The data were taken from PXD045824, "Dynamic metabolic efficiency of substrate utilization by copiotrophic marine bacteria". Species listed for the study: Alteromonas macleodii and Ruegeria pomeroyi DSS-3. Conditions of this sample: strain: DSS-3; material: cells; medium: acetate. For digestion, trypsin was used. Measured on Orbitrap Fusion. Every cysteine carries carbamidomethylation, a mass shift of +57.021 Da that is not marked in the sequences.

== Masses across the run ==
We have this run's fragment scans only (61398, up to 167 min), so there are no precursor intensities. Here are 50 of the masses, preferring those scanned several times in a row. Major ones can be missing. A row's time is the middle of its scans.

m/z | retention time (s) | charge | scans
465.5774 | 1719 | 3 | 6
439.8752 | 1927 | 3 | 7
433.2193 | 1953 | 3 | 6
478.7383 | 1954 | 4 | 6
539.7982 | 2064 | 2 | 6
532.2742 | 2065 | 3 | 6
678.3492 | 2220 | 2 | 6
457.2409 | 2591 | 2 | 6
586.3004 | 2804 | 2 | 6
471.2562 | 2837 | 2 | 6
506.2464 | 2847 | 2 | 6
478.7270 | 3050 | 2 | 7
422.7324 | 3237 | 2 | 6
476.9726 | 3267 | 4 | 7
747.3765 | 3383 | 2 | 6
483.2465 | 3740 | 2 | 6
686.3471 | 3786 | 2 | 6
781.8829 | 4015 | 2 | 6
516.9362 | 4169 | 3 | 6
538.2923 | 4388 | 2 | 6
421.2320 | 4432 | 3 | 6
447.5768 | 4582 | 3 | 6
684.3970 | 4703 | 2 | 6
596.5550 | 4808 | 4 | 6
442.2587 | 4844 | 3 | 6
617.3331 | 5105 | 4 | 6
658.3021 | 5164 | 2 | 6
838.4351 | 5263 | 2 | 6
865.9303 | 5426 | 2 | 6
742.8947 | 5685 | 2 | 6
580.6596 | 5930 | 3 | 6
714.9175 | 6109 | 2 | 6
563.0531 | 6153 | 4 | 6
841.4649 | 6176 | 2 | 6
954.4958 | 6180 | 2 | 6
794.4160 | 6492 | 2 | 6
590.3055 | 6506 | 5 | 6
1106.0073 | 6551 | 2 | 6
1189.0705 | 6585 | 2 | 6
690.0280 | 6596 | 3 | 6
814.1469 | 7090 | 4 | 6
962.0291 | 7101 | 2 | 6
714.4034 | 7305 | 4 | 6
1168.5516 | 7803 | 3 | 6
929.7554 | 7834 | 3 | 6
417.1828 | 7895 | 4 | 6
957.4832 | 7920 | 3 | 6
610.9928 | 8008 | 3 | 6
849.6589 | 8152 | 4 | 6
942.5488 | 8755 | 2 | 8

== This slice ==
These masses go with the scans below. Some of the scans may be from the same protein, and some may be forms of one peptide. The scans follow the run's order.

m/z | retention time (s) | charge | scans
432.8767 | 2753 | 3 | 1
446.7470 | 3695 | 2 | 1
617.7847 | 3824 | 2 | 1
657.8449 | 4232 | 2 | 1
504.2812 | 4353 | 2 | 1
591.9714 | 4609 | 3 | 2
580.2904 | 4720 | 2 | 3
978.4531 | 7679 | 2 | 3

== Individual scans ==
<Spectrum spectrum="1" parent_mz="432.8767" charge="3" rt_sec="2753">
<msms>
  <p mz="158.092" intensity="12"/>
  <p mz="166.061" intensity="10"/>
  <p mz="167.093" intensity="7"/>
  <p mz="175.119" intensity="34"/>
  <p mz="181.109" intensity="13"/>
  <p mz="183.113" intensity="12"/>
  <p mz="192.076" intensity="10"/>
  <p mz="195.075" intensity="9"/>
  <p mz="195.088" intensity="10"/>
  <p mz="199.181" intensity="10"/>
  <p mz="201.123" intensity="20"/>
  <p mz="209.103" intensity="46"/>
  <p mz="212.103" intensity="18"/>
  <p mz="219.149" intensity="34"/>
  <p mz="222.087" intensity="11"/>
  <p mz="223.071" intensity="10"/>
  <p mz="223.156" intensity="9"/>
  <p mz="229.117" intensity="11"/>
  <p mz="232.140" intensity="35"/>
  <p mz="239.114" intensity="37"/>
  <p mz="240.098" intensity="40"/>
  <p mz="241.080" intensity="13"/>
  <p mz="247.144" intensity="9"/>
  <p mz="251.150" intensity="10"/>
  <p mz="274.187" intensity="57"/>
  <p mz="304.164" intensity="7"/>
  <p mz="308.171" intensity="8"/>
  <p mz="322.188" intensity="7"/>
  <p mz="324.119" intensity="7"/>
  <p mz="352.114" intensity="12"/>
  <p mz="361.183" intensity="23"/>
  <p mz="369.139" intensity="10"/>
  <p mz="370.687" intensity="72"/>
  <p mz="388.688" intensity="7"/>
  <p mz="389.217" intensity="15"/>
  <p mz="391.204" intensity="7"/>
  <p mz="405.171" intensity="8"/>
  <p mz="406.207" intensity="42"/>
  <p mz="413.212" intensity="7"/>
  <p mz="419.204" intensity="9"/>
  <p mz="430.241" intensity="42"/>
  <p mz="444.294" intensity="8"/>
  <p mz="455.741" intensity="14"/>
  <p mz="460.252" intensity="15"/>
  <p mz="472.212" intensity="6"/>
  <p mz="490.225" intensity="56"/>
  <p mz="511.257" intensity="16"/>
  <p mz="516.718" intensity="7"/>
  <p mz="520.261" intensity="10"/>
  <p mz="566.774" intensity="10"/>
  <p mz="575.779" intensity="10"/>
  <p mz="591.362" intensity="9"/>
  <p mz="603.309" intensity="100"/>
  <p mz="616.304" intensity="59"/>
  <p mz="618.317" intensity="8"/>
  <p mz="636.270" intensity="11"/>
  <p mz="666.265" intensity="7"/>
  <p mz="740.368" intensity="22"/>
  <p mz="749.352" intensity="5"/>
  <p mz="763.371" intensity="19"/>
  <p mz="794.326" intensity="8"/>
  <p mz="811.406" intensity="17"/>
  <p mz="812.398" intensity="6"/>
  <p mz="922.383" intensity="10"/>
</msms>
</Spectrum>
Identified fragments: y1 +R 175.119, y2 +G 232.140, y3 +E 361.183, y4 +E 490.225, y5 +L 603.309, y6 +H 740.368, y6^2 370.687, y7 +A 811.406, y7^2 406.207, y8^2 +V 455.741, y8^3 304.164, y9^2 +E 520.261, y1-NH3 158.092, y4-H2O 472.212, y9-H2O^2 511.257, y10-NH3^2 575.779, b2-H2O 240.098, b2-NH3 241.080, b3-H2O 369.139, int. AH-CO 181.109, int. EV-CO 201.123, int. AH 209.103, int. HL-CO 223.156, int. EV 229.117, int. HL 251.150, int. VAH 308.171, int. AHL 322.188
Putative peptide: EQEVAHLEEGR [very high, 99%]
Protein: Propionate--CoA ligase (prpE, Q5LPB4)

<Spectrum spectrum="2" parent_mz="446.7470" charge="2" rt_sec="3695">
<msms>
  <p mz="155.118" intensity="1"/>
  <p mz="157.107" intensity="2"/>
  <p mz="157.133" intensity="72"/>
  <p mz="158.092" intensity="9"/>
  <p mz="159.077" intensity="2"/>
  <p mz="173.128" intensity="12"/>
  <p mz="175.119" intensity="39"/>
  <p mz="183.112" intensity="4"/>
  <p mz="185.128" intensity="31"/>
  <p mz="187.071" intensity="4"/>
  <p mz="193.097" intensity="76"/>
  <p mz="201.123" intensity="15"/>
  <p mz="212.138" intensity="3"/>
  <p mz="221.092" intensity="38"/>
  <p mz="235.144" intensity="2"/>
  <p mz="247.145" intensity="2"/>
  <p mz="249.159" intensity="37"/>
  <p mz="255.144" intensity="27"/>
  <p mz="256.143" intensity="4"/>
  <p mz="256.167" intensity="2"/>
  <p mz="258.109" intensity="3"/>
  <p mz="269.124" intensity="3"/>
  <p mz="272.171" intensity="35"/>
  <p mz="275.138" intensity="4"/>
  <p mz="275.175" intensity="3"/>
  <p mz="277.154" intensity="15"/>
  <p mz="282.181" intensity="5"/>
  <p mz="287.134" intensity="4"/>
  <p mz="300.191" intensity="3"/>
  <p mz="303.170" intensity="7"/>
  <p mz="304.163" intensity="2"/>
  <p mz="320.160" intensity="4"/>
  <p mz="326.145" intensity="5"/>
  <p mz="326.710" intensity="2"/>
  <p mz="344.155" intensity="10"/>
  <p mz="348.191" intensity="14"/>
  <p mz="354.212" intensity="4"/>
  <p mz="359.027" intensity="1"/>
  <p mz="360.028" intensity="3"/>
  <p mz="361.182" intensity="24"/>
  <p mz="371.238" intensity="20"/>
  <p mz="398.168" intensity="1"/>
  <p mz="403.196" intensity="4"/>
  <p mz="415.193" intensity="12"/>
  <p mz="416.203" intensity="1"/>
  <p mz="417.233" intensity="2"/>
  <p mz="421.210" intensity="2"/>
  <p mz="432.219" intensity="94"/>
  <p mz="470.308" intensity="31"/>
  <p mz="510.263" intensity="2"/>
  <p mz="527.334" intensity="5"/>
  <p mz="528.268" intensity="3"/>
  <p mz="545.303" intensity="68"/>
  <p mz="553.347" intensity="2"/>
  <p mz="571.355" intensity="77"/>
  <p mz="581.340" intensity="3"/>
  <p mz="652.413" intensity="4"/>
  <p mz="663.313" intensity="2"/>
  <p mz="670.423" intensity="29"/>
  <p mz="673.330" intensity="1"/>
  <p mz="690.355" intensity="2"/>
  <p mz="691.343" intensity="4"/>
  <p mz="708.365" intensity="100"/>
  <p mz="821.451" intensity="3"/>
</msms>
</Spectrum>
Identified fragments: y1 +R 175.119, y2 +E 304.163, y3 +G 361.182, y4 +A 432.219, y5 +L 545.303, y6 +Y 708.365, y7 +L 821.451, b2 +AL 185.128, b3 +Y 348.191, y1-H2O 157.107, y1-NH3 158.092, y2-NH3 287.134, y3-NH3 344.155, y4-NH3 415.193, y6-H2O 690.355, y6-NH3 691.343, a2 157.133, int. GE-CO 159.077, int. GE 187.071, int. LY-CO 249.159, int. AGE 258.109, int. LY 277.154
Putative peptide: ALYLAGER [very high, 99%]
Protein: Propionate--CoA ligase (prpE, Q5LPB4)

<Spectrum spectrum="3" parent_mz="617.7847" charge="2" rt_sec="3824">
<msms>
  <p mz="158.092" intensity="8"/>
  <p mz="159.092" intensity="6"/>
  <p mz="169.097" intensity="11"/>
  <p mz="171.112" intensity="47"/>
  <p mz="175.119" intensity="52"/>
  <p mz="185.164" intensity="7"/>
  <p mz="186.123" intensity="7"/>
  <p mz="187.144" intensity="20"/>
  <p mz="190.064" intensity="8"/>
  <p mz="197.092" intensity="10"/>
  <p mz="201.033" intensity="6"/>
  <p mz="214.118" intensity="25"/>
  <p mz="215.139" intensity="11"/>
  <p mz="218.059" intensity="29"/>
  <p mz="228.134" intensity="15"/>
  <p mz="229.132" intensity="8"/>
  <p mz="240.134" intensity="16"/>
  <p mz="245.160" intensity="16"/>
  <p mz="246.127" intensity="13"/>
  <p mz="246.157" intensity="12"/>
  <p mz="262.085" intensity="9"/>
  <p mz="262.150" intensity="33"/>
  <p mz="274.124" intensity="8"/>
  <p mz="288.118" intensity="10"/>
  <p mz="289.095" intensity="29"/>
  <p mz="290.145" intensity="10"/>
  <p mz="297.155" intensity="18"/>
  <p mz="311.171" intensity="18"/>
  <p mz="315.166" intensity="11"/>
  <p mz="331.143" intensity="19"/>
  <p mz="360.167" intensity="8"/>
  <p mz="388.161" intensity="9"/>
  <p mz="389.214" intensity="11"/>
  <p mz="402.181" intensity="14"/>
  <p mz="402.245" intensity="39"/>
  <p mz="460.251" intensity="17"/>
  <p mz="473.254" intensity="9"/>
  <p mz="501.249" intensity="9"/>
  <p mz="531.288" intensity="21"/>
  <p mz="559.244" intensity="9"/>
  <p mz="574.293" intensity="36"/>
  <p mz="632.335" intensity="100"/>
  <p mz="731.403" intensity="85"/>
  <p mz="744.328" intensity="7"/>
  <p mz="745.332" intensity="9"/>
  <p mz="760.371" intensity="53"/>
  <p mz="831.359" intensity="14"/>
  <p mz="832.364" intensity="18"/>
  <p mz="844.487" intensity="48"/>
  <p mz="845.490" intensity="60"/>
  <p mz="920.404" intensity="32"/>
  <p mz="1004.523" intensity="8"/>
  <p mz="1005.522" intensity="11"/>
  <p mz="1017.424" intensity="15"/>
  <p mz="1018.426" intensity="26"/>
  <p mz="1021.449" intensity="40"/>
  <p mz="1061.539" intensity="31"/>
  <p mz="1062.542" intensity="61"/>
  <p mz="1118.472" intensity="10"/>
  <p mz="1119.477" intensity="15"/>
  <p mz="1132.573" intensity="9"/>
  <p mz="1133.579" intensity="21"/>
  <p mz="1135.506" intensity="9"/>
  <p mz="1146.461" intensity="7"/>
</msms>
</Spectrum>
Identified fragments: y1 +R 175.119, y2 +D 290.145, y3 +V 389.214, y4 +A 460.251, y5 +N 574.293, y6 +W 760.371, y7 +C 920.404, y8 +T 1021.449, b2 +VN 214.118, b3 +T 315.166, y1-NH3 158.092, y9-NH3 1118.472, y9-H2O^2 559.244, b2-NH3 197.092, b3-H2O 297.155, a2 186.123, imm W 159.092
Putative peptide: VNTCWNAVDR [very high, 99%]
Protein: Propionate--CoA ligase (prpE, Q5LPB4)
Another precursor seems to contribute: VAGCLVTEGVAR, charge 2, m/z 616.33; its peaks: b2 171.112, b3 228.134, y2 246.157, b4 388.161, y4 402.245, b5 501.249, y5 531.288, y6 632.335, y7 731.403, y8 844.487, y9 1004.523, y10 1061.539, y11 1132.573

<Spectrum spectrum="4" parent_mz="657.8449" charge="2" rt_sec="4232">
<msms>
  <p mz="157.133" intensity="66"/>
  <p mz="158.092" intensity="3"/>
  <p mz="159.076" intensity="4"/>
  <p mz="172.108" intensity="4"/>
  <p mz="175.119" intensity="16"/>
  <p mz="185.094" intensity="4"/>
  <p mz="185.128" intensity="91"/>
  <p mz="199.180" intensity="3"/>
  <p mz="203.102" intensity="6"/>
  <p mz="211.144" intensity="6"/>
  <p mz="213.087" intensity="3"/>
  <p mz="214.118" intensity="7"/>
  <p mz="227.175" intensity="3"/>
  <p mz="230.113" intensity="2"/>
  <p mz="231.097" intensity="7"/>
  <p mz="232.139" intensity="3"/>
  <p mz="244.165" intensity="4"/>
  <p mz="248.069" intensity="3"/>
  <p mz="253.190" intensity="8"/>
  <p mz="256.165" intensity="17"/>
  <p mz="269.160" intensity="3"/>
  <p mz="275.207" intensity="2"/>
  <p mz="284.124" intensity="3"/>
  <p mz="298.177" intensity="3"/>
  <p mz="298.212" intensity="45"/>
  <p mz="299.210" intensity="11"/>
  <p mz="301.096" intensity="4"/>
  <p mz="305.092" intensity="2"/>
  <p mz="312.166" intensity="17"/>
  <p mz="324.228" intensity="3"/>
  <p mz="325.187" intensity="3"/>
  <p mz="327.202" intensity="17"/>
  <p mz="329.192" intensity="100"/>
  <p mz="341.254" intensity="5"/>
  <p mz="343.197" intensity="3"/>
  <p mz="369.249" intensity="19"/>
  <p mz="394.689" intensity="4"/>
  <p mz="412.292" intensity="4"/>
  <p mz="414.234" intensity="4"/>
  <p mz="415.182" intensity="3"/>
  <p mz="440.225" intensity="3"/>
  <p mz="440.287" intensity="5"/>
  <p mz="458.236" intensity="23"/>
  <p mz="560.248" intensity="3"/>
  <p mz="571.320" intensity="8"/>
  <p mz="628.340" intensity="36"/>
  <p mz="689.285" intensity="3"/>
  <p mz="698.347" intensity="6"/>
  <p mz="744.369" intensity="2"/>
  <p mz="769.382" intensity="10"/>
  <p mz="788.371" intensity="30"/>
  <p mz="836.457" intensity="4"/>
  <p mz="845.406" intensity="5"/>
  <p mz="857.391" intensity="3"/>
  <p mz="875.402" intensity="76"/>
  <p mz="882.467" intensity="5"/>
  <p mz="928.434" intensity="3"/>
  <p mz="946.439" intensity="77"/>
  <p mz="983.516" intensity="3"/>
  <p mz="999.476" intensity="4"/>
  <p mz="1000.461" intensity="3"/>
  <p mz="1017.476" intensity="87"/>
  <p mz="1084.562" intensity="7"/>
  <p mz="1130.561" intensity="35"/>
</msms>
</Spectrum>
Identified fragments: y1 +R 175.119, y2 +G 232.139, y3 +P 329.192, y4 +E 458.236, y5 +L 571.320, y6 +G 628.340, y7 +C 788.371, y7^2 394.689, y8 +S 875.402, y9 +A 946.439, y10 +A 1017.476, y11 +I 1130.561, b2 +AI 185.128, b3 +I 298.212, b4 +A 369.249, b5 +A 440.287, b8 +SCG 744.369, y1-NH3 158.092, y3-NH3 312.166, y4-H2O 440.225, y8-H2O 857.391, y9-H2O 928.434, a2 157.133, a4 341.254, a5 412.292, int. AS 159.076, int. II-CO 199.180, int. II 227.175, int. AAS 230.113, int. SC 248.069, int. IAA 256.165, int. EPG 284.124, int. SCG 305.092, int. IAAS 343.197
Putative peptide: AIIAASCGLEPGR [very high, 99%]
Protein: Propionate--CoA ligase (prpE, Q5LPB4)

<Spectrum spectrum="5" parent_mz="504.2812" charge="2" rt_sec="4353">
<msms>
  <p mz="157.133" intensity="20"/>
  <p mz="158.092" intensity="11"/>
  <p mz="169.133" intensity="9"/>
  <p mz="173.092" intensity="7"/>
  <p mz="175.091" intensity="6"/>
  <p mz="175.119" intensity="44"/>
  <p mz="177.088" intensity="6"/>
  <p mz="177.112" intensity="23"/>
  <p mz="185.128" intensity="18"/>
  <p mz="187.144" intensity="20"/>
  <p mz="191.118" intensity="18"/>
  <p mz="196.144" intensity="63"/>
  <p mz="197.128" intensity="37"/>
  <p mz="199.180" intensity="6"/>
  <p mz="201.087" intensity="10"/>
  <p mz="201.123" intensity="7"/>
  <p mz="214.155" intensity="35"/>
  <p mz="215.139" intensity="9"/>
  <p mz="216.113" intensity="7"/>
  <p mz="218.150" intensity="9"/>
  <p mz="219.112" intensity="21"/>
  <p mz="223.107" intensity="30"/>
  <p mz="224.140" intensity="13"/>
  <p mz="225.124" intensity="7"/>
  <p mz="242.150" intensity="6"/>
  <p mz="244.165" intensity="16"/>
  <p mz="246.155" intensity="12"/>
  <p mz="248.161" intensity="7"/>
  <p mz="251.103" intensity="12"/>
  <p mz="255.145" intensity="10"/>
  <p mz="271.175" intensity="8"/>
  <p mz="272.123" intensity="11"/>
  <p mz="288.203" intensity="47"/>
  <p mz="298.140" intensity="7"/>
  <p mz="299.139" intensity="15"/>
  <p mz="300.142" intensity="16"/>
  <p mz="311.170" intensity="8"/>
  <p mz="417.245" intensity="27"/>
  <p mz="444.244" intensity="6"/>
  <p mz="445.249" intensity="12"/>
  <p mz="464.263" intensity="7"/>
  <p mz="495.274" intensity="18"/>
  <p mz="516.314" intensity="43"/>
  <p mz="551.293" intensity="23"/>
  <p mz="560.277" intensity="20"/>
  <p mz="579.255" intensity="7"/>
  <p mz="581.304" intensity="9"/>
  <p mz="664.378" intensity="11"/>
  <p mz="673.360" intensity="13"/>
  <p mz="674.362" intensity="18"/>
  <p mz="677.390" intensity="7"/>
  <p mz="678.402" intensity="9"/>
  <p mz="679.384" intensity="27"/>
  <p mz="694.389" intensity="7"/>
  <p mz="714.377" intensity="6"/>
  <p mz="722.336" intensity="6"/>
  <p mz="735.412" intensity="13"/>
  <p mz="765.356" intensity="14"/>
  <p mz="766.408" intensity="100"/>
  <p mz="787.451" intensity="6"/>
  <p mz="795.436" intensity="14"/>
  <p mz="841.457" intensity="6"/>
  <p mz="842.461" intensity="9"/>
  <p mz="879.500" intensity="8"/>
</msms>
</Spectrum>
Identified fragments: y1 +R 175.119, y2 +L 288.203, y3 +E 417.245, y4 +V 516.314, y6 +SY 766.408, y7 +I 879.500, b2 +QI 242.150, y1-NH3 158.092, y2-NH3 271.175, b2-H2O 224.140, b2-NH3 225.124, b3-H2O 311.170, a2 214.155, precursor-H2O^2 495.274
Putative peptide: QISYVELR [very high, 99%]
Protein: Propionate--CoA ligase (prpE, Q5LPB4)

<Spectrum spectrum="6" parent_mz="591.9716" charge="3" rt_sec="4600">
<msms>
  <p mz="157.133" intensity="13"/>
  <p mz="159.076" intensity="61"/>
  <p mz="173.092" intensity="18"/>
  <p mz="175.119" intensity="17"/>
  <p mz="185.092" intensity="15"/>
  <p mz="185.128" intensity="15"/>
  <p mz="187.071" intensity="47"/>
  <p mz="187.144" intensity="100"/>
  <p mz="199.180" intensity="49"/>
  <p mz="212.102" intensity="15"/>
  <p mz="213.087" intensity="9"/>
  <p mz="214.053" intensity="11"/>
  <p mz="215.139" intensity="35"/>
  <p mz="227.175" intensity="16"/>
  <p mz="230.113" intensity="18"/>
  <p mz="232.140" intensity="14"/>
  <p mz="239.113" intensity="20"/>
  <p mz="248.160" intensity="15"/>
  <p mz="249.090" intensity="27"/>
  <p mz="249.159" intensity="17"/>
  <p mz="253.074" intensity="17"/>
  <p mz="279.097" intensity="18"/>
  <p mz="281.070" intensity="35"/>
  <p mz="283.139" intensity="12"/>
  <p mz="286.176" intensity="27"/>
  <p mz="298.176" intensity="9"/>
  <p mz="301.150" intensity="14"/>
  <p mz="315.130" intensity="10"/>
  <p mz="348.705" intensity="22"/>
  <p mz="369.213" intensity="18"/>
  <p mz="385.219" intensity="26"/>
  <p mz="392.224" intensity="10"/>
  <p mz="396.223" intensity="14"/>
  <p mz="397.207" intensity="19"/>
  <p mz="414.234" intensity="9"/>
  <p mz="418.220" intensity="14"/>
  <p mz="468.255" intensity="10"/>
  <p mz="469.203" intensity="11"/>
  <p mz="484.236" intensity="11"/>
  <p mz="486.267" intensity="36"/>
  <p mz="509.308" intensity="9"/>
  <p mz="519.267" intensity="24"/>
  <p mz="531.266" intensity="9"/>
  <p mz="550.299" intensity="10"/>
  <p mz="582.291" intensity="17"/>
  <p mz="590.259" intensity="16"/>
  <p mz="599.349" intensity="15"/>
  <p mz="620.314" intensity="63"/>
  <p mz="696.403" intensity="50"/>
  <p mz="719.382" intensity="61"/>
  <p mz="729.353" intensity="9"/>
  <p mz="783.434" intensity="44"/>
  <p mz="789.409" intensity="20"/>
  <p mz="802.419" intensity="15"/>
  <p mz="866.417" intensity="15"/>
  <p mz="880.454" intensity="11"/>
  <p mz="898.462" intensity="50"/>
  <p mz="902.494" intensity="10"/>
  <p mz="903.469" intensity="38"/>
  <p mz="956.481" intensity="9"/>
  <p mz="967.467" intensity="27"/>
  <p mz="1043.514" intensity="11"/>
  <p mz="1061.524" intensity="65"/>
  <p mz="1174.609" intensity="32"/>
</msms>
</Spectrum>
Identified fragments: y2 +TK 248.160, y3 +H 385.219, y4 +T 486.267, y5 +I 599.349, y6 +P 696.403, y6^2 348.705, y7 +S 783.434, y7^2 392.224, y8 +D 898.462, y9 +Y 1061.524, y9^2 531.266, y10 +I 1174.609, b2 +GE 187.071, b3 +Q 315.130, y4-H2O 468.255, y8-H2O 880.454, y9-H2O 1043.514, b5-H2O 469.203, b6-H2O 582.291, a2 159.076, int. QTA-H2O 283.139, int. TAI 286.176, int. SPI 298.176, int. QTA 301.150, int. QTAI 414.234, int. PITHT 550.299
Putative peptide: GEQTAIIYDSPITHTK [very high, 99%]
Protein: Propionate--CoA ligase (prpE, Q5LPB4)
Another precursor seems to contribute: TLTM(+15.99)VTTWGR, charge 2, m/z 591.30; its peaks: y1 175.119, b2 215.139, y2 232.140, y3 418.220, y4 519.267, y5 620.314, y6 719.382, y7 866.417, y8 967.467

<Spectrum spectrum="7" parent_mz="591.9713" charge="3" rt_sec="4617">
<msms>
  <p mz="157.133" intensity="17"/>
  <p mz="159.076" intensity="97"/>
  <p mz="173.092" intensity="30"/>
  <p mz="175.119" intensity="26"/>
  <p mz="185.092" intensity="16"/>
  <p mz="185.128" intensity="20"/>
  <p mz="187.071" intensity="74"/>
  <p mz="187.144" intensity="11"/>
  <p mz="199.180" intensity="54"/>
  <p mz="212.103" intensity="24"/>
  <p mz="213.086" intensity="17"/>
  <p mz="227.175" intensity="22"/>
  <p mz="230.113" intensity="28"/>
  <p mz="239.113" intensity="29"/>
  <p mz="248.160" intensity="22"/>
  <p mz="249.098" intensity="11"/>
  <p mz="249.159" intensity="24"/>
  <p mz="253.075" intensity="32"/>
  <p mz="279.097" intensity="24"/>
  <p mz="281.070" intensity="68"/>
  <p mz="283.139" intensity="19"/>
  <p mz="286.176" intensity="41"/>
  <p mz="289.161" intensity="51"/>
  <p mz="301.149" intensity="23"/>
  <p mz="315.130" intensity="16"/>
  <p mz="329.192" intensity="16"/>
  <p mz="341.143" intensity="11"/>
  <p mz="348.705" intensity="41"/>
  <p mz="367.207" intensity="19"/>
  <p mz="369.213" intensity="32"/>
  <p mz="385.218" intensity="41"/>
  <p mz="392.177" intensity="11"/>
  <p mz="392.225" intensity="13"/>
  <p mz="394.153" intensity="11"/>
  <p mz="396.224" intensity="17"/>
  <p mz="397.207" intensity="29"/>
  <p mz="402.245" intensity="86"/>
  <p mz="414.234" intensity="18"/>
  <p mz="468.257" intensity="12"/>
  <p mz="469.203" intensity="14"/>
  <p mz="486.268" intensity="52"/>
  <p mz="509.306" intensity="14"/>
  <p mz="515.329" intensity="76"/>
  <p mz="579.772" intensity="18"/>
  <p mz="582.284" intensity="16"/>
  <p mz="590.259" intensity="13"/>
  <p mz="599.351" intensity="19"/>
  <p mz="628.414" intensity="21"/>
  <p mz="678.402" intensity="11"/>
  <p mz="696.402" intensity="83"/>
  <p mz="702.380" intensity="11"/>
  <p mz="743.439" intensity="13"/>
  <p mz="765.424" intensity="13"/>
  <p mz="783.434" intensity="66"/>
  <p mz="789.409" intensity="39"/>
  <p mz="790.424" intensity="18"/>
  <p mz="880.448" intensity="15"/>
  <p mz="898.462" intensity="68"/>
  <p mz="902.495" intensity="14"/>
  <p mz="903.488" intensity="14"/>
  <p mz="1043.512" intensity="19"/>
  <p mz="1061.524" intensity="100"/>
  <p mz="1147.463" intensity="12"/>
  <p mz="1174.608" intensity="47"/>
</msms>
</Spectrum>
The same precursor as scan 6 and at about the same time. Recurring here: that scan's y5, y6, y6^2, y7, y7^2, y8, y9 and y10.
Identified fragments: y2 +TK 248.160, y3 +H 385.218, y4 +T 486.268, y5 +I 599.351, y6 +P 696.402, y6^2 348.705, y7 +S 783.434, y7^2 392.225, y8 +D 898.462, y9 +Y 1061.524, y10 +I 1174.608, b2 +GE 187.071, b3 +Q 315.130, y3-H2O 367.207, y4-H2O 468.257, y7-H2O 765.424, y8-H2O 880.448, y9-H2O 1043.512, b5-H2O 469.203, b6-H2O 582.284, a2 159.076, int. AI-CO 157.133, int. TA 173.092, int. SP 185.092, int. AI 185.128, int. II-CO 199.180, int. QT-H2O 212.103, int. II 227.175, int. QT 230.113, int. TH 239.113, int. YD 279.097, int. QTA-H2O 283.139, int. TAI 286.176, int. QTA 301.149, int. QTAI 414.234
Putative peptide: GEQTAIIYDSPITHTK [very high, 99%]
Protein: Propionate--CoA ligase (prpE, Q5LPB4)

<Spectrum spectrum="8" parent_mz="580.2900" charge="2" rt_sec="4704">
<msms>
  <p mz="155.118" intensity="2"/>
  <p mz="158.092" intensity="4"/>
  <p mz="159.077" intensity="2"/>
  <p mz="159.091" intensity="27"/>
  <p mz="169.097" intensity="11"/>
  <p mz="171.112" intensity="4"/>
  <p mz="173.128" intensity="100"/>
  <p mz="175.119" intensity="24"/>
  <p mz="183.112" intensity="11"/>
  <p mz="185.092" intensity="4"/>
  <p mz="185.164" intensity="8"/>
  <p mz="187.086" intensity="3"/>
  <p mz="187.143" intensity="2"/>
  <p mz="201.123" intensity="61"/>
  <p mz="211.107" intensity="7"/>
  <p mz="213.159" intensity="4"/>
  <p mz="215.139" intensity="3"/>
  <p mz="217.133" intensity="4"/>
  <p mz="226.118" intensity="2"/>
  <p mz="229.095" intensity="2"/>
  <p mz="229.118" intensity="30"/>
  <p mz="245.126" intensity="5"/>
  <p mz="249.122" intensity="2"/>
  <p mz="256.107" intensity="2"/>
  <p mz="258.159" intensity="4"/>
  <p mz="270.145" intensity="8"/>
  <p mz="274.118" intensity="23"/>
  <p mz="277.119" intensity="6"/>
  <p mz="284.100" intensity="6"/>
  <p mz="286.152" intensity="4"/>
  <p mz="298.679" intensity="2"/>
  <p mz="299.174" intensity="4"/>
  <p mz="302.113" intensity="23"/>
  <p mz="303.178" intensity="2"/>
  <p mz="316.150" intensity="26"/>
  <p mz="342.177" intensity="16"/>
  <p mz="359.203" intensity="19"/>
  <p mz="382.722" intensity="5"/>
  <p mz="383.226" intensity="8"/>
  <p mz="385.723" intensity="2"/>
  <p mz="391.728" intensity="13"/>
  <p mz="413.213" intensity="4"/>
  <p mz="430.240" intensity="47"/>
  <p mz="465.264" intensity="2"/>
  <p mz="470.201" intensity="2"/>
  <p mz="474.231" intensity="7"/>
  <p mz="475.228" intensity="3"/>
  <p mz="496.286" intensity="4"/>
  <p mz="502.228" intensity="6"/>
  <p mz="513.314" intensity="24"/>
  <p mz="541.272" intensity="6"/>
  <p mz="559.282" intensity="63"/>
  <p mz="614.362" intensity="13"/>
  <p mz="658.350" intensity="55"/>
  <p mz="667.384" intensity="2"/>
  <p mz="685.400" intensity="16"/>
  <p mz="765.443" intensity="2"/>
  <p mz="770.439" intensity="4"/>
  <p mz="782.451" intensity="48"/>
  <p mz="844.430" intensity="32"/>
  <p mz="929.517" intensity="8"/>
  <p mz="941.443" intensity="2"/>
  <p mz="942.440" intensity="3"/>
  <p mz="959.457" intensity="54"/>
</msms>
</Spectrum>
Identified fragments: y1 +R 175.119, y3 +PS 359.203, y4 +A 430.240, y5 +E 559.282, y6 +V 658.350, y7 +W 844.430, y8 +D 959.457, b2 +SI 201.123, b3 +D 316.150, b4 +W 502.228, y1-NH3 158.092, y2-NH3 245.126, y3-NH3 342.177, y4-NH3 413.213, y5-H2O 541.272, y8-H2O 941.443, b2-H2O 183.112, a2 173.128, a4 474.231, int. AP 169.097, int. PS 185.092, int. ID 229.118, int. WV-CO 258.159, int. DW-CO 274.118, int. WV 286.152, int. DW 302.113, imm W 159.091
Putative peptide: SIDWVEAPSR [very high, 99%]
Protein: Propionate--CoA ligase (prpE, Q5LPB4)

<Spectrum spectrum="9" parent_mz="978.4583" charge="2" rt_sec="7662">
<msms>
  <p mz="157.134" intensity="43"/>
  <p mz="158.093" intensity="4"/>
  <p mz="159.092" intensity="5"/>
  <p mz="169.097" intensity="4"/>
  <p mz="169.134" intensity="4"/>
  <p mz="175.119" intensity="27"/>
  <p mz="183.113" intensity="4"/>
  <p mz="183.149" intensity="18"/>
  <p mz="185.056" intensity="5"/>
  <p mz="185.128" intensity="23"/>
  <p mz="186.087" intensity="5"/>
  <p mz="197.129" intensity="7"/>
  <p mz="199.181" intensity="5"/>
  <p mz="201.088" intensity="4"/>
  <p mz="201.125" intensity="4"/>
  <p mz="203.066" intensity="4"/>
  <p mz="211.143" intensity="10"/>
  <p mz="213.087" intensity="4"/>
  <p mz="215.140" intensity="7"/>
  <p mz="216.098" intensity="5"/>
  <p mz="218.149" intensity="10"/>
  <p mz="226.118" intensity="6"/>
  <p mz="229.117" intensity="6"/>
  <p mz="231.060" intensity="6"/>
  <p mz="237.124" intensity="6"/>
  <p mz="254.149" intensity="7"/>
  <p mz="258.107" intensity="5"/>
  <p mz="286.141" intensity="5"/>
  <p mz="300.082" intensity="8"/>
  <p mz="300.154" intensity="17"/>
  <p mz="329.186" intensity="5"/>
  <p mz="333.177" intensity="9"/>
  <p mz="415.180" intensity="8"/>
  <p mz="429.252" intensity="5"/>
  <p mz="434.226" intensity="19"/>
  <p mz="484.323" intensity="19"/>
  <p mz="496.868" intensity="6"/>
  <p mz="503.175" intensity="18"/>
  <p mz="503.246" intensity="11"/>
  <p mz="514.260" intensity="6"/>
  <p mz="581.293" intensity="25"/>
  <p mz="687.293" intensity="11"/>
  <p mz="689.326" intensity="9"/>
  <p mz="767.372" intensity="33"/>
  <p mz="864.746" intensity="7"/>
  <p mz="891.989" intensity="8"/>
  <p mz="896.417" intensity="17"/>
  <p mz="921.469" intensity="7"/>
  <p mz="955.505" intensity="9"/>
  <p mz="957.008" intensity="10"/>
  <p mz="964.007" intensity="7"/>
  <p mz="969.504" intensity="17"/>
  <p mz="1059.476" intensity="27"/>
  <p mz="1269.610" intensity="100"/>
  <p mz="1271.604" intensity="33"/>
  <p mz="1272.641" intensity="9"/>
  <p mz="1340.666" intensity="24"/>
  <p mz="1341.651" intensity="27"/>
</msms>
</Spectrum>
Identified fragments: y2 +AK 218.149, y3 +D 333.177, y4 +T 434.226, y5 +F 581.293, y6 +W 767.372, y7 +E 896.417, y8 +Y 1059.476, y10 +PL 1269.610, y11 +A 1340.666, b2 +AL 185.128, b3 +D 300.154, b4 +D 415.180, b7 +SNA 687.293, y2-NH3 201.125, a2 157.134, int. NA-CO 158.093, int. AP 169.097, int. PL-CO 183.149, int. DS-H2O 185.056, int. NA 186.087, int. DS 203.066, int. PL 211.143, int. LD 229.117, int. DD 231.060, int. PLYE 503.246, int. PLYEW 689.326, imm W 159.092
Putative peptide: ALDDSNAPLYEWFTDAK [very high, 99%]
Protein: Propionate--CoA ligase (prpE, Q5LPB4)

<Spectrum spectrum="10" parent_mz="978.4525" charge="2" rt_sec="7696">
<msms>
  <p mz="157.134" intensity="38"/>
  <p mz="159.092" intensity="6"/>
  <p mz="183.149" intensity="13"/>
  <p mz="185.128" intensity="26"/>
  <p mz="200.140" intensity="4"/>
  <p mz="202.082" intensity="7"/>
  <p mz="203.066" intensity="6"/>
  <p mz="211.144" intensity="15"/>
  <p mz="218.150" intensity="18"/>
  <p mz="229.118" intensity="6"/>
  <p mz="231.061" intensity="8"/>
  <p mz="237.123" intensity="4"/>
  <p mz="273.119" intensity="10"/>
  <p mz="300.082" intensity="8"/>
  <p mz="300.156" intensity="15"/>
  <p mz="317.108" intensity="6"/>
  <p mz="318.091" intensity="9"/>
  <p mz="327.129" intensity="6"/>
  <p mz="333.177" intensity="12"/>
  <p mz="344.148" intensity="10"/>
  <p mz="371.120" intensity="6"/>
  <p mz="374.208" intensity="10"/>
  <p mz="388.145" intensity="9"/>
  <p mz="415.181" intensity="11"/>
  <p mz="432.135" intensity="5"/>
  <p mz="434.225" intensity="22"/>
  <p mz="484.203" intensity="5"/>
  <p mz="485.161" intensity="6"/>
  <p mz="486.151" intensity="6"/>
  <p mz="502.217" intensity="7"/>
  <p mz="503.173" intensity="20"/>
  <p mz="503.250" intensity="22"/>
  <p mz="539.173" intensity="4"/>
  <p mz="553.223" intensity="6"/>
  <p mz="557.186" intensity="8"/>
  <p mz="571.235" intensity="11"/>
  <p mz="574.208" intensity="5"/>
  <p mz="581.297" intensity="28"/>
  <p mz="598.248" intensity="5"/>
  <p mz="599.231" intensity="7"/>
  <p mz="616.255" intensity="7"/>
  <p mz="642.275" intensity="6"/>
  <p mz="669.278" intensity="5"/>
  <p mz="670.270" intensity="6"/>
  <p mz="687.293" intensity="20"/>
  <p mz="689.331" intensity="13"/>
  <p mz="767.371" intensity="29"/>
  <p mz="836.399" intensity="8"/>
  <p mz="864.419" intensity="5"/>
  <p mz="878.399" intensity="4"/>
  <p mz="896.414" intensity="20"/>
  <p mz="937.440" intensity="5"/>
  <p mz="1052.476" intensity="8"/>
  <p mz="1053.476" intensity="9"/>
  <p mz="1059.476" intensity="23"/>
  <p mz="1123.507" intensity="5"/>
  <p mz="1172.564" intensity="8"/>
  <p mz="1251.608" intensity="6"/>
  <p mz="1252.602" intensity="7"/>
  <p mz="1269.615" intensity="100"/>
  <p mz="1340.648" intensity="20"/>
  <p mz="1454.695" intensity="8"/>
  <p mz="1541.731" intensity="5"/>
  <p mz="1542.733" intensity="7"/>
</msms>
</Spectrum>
Same precursor as scan 9. Shared peaks include scan 9's y3, y4, y5, y6, y7, y8, y10 and y11.
Identified fragments: y2 +AK 218.150, y3 +D 333.177, y4 +T 434.225, y5 +F 581.297, y6 +W 767.371, y7 +E 896.414, y8 +Y 1059.476, y9 +L 1172.564, y10 +P 1269.615, y11 +A 1340.648, y12 +N 1454.695, y13 +S 1541.731, b2 +AL 185.128, b3 +D 300.156, b4 +D 415.181, b5 +S 502.217, b6 +N 616.255, b7 +A 687.293, y2-H2O 200.140, y7-H2O 878.399, y10-H2O 1251.608, b5-H2O 484.203, b6-H2O 598.248, b6-NH3 599.231, b7-H2O 669.278, b7-NH3 670.270, a2 157.134, int. PL-CO 183.149, int. SN 202.082, int. DS 203.066, int. PL 211.144, int. LD 229.118, int. DD 231.061, int. SNA 273.119, int. DDS-H2O 300.082, int. DSN 317.108, int. DDS 318.091, int. LDD 344.148, int. PLY 374.208, int. DSNA 388.145, int. DDSN 432.135, int. PLYE 503.250, int. PLYEW 689.331, int. PLYEWF 836.399, imm W 159.092, y10-H2O 13C 1252.602, y13 13C 1542.733
Putative peptide: ALDDSNAPLYEWFTDAK [very high, 99%]
Protein: Propionate--CoA ligase (prpE, Q5LPB4)

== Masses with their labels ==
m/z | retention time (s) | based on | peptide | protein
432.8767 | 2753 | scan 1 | EQEVAHLEEGR | prpE
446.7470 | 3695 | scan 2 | ALYLAGER | prpE
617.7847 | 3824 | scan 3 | VNTCWNAVDR | prpE
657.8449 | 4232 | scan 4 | AIIAASCGLEPGR | prpE
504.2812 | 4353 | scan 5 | QISYVELR | prpE
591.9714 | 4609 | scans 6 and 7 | GEQTAIIYDSPITHTK | prpE
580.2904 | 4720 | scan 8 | SIDWVEAPSR | prpE
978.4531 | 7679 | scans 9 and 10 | ALDDSNAPLYEWFTDAK | prpE

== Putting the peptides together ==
- Scans 1, 2, 3, 4, 5, 6, 7, 8, 9 and 10: 8 peptides of Propionate--CoA ligase (prpE, Q5LPB4). These scans cover residues 24-60, 67-82, 84-91, 159-171, 199-209 and 360-367 of its 629 residues.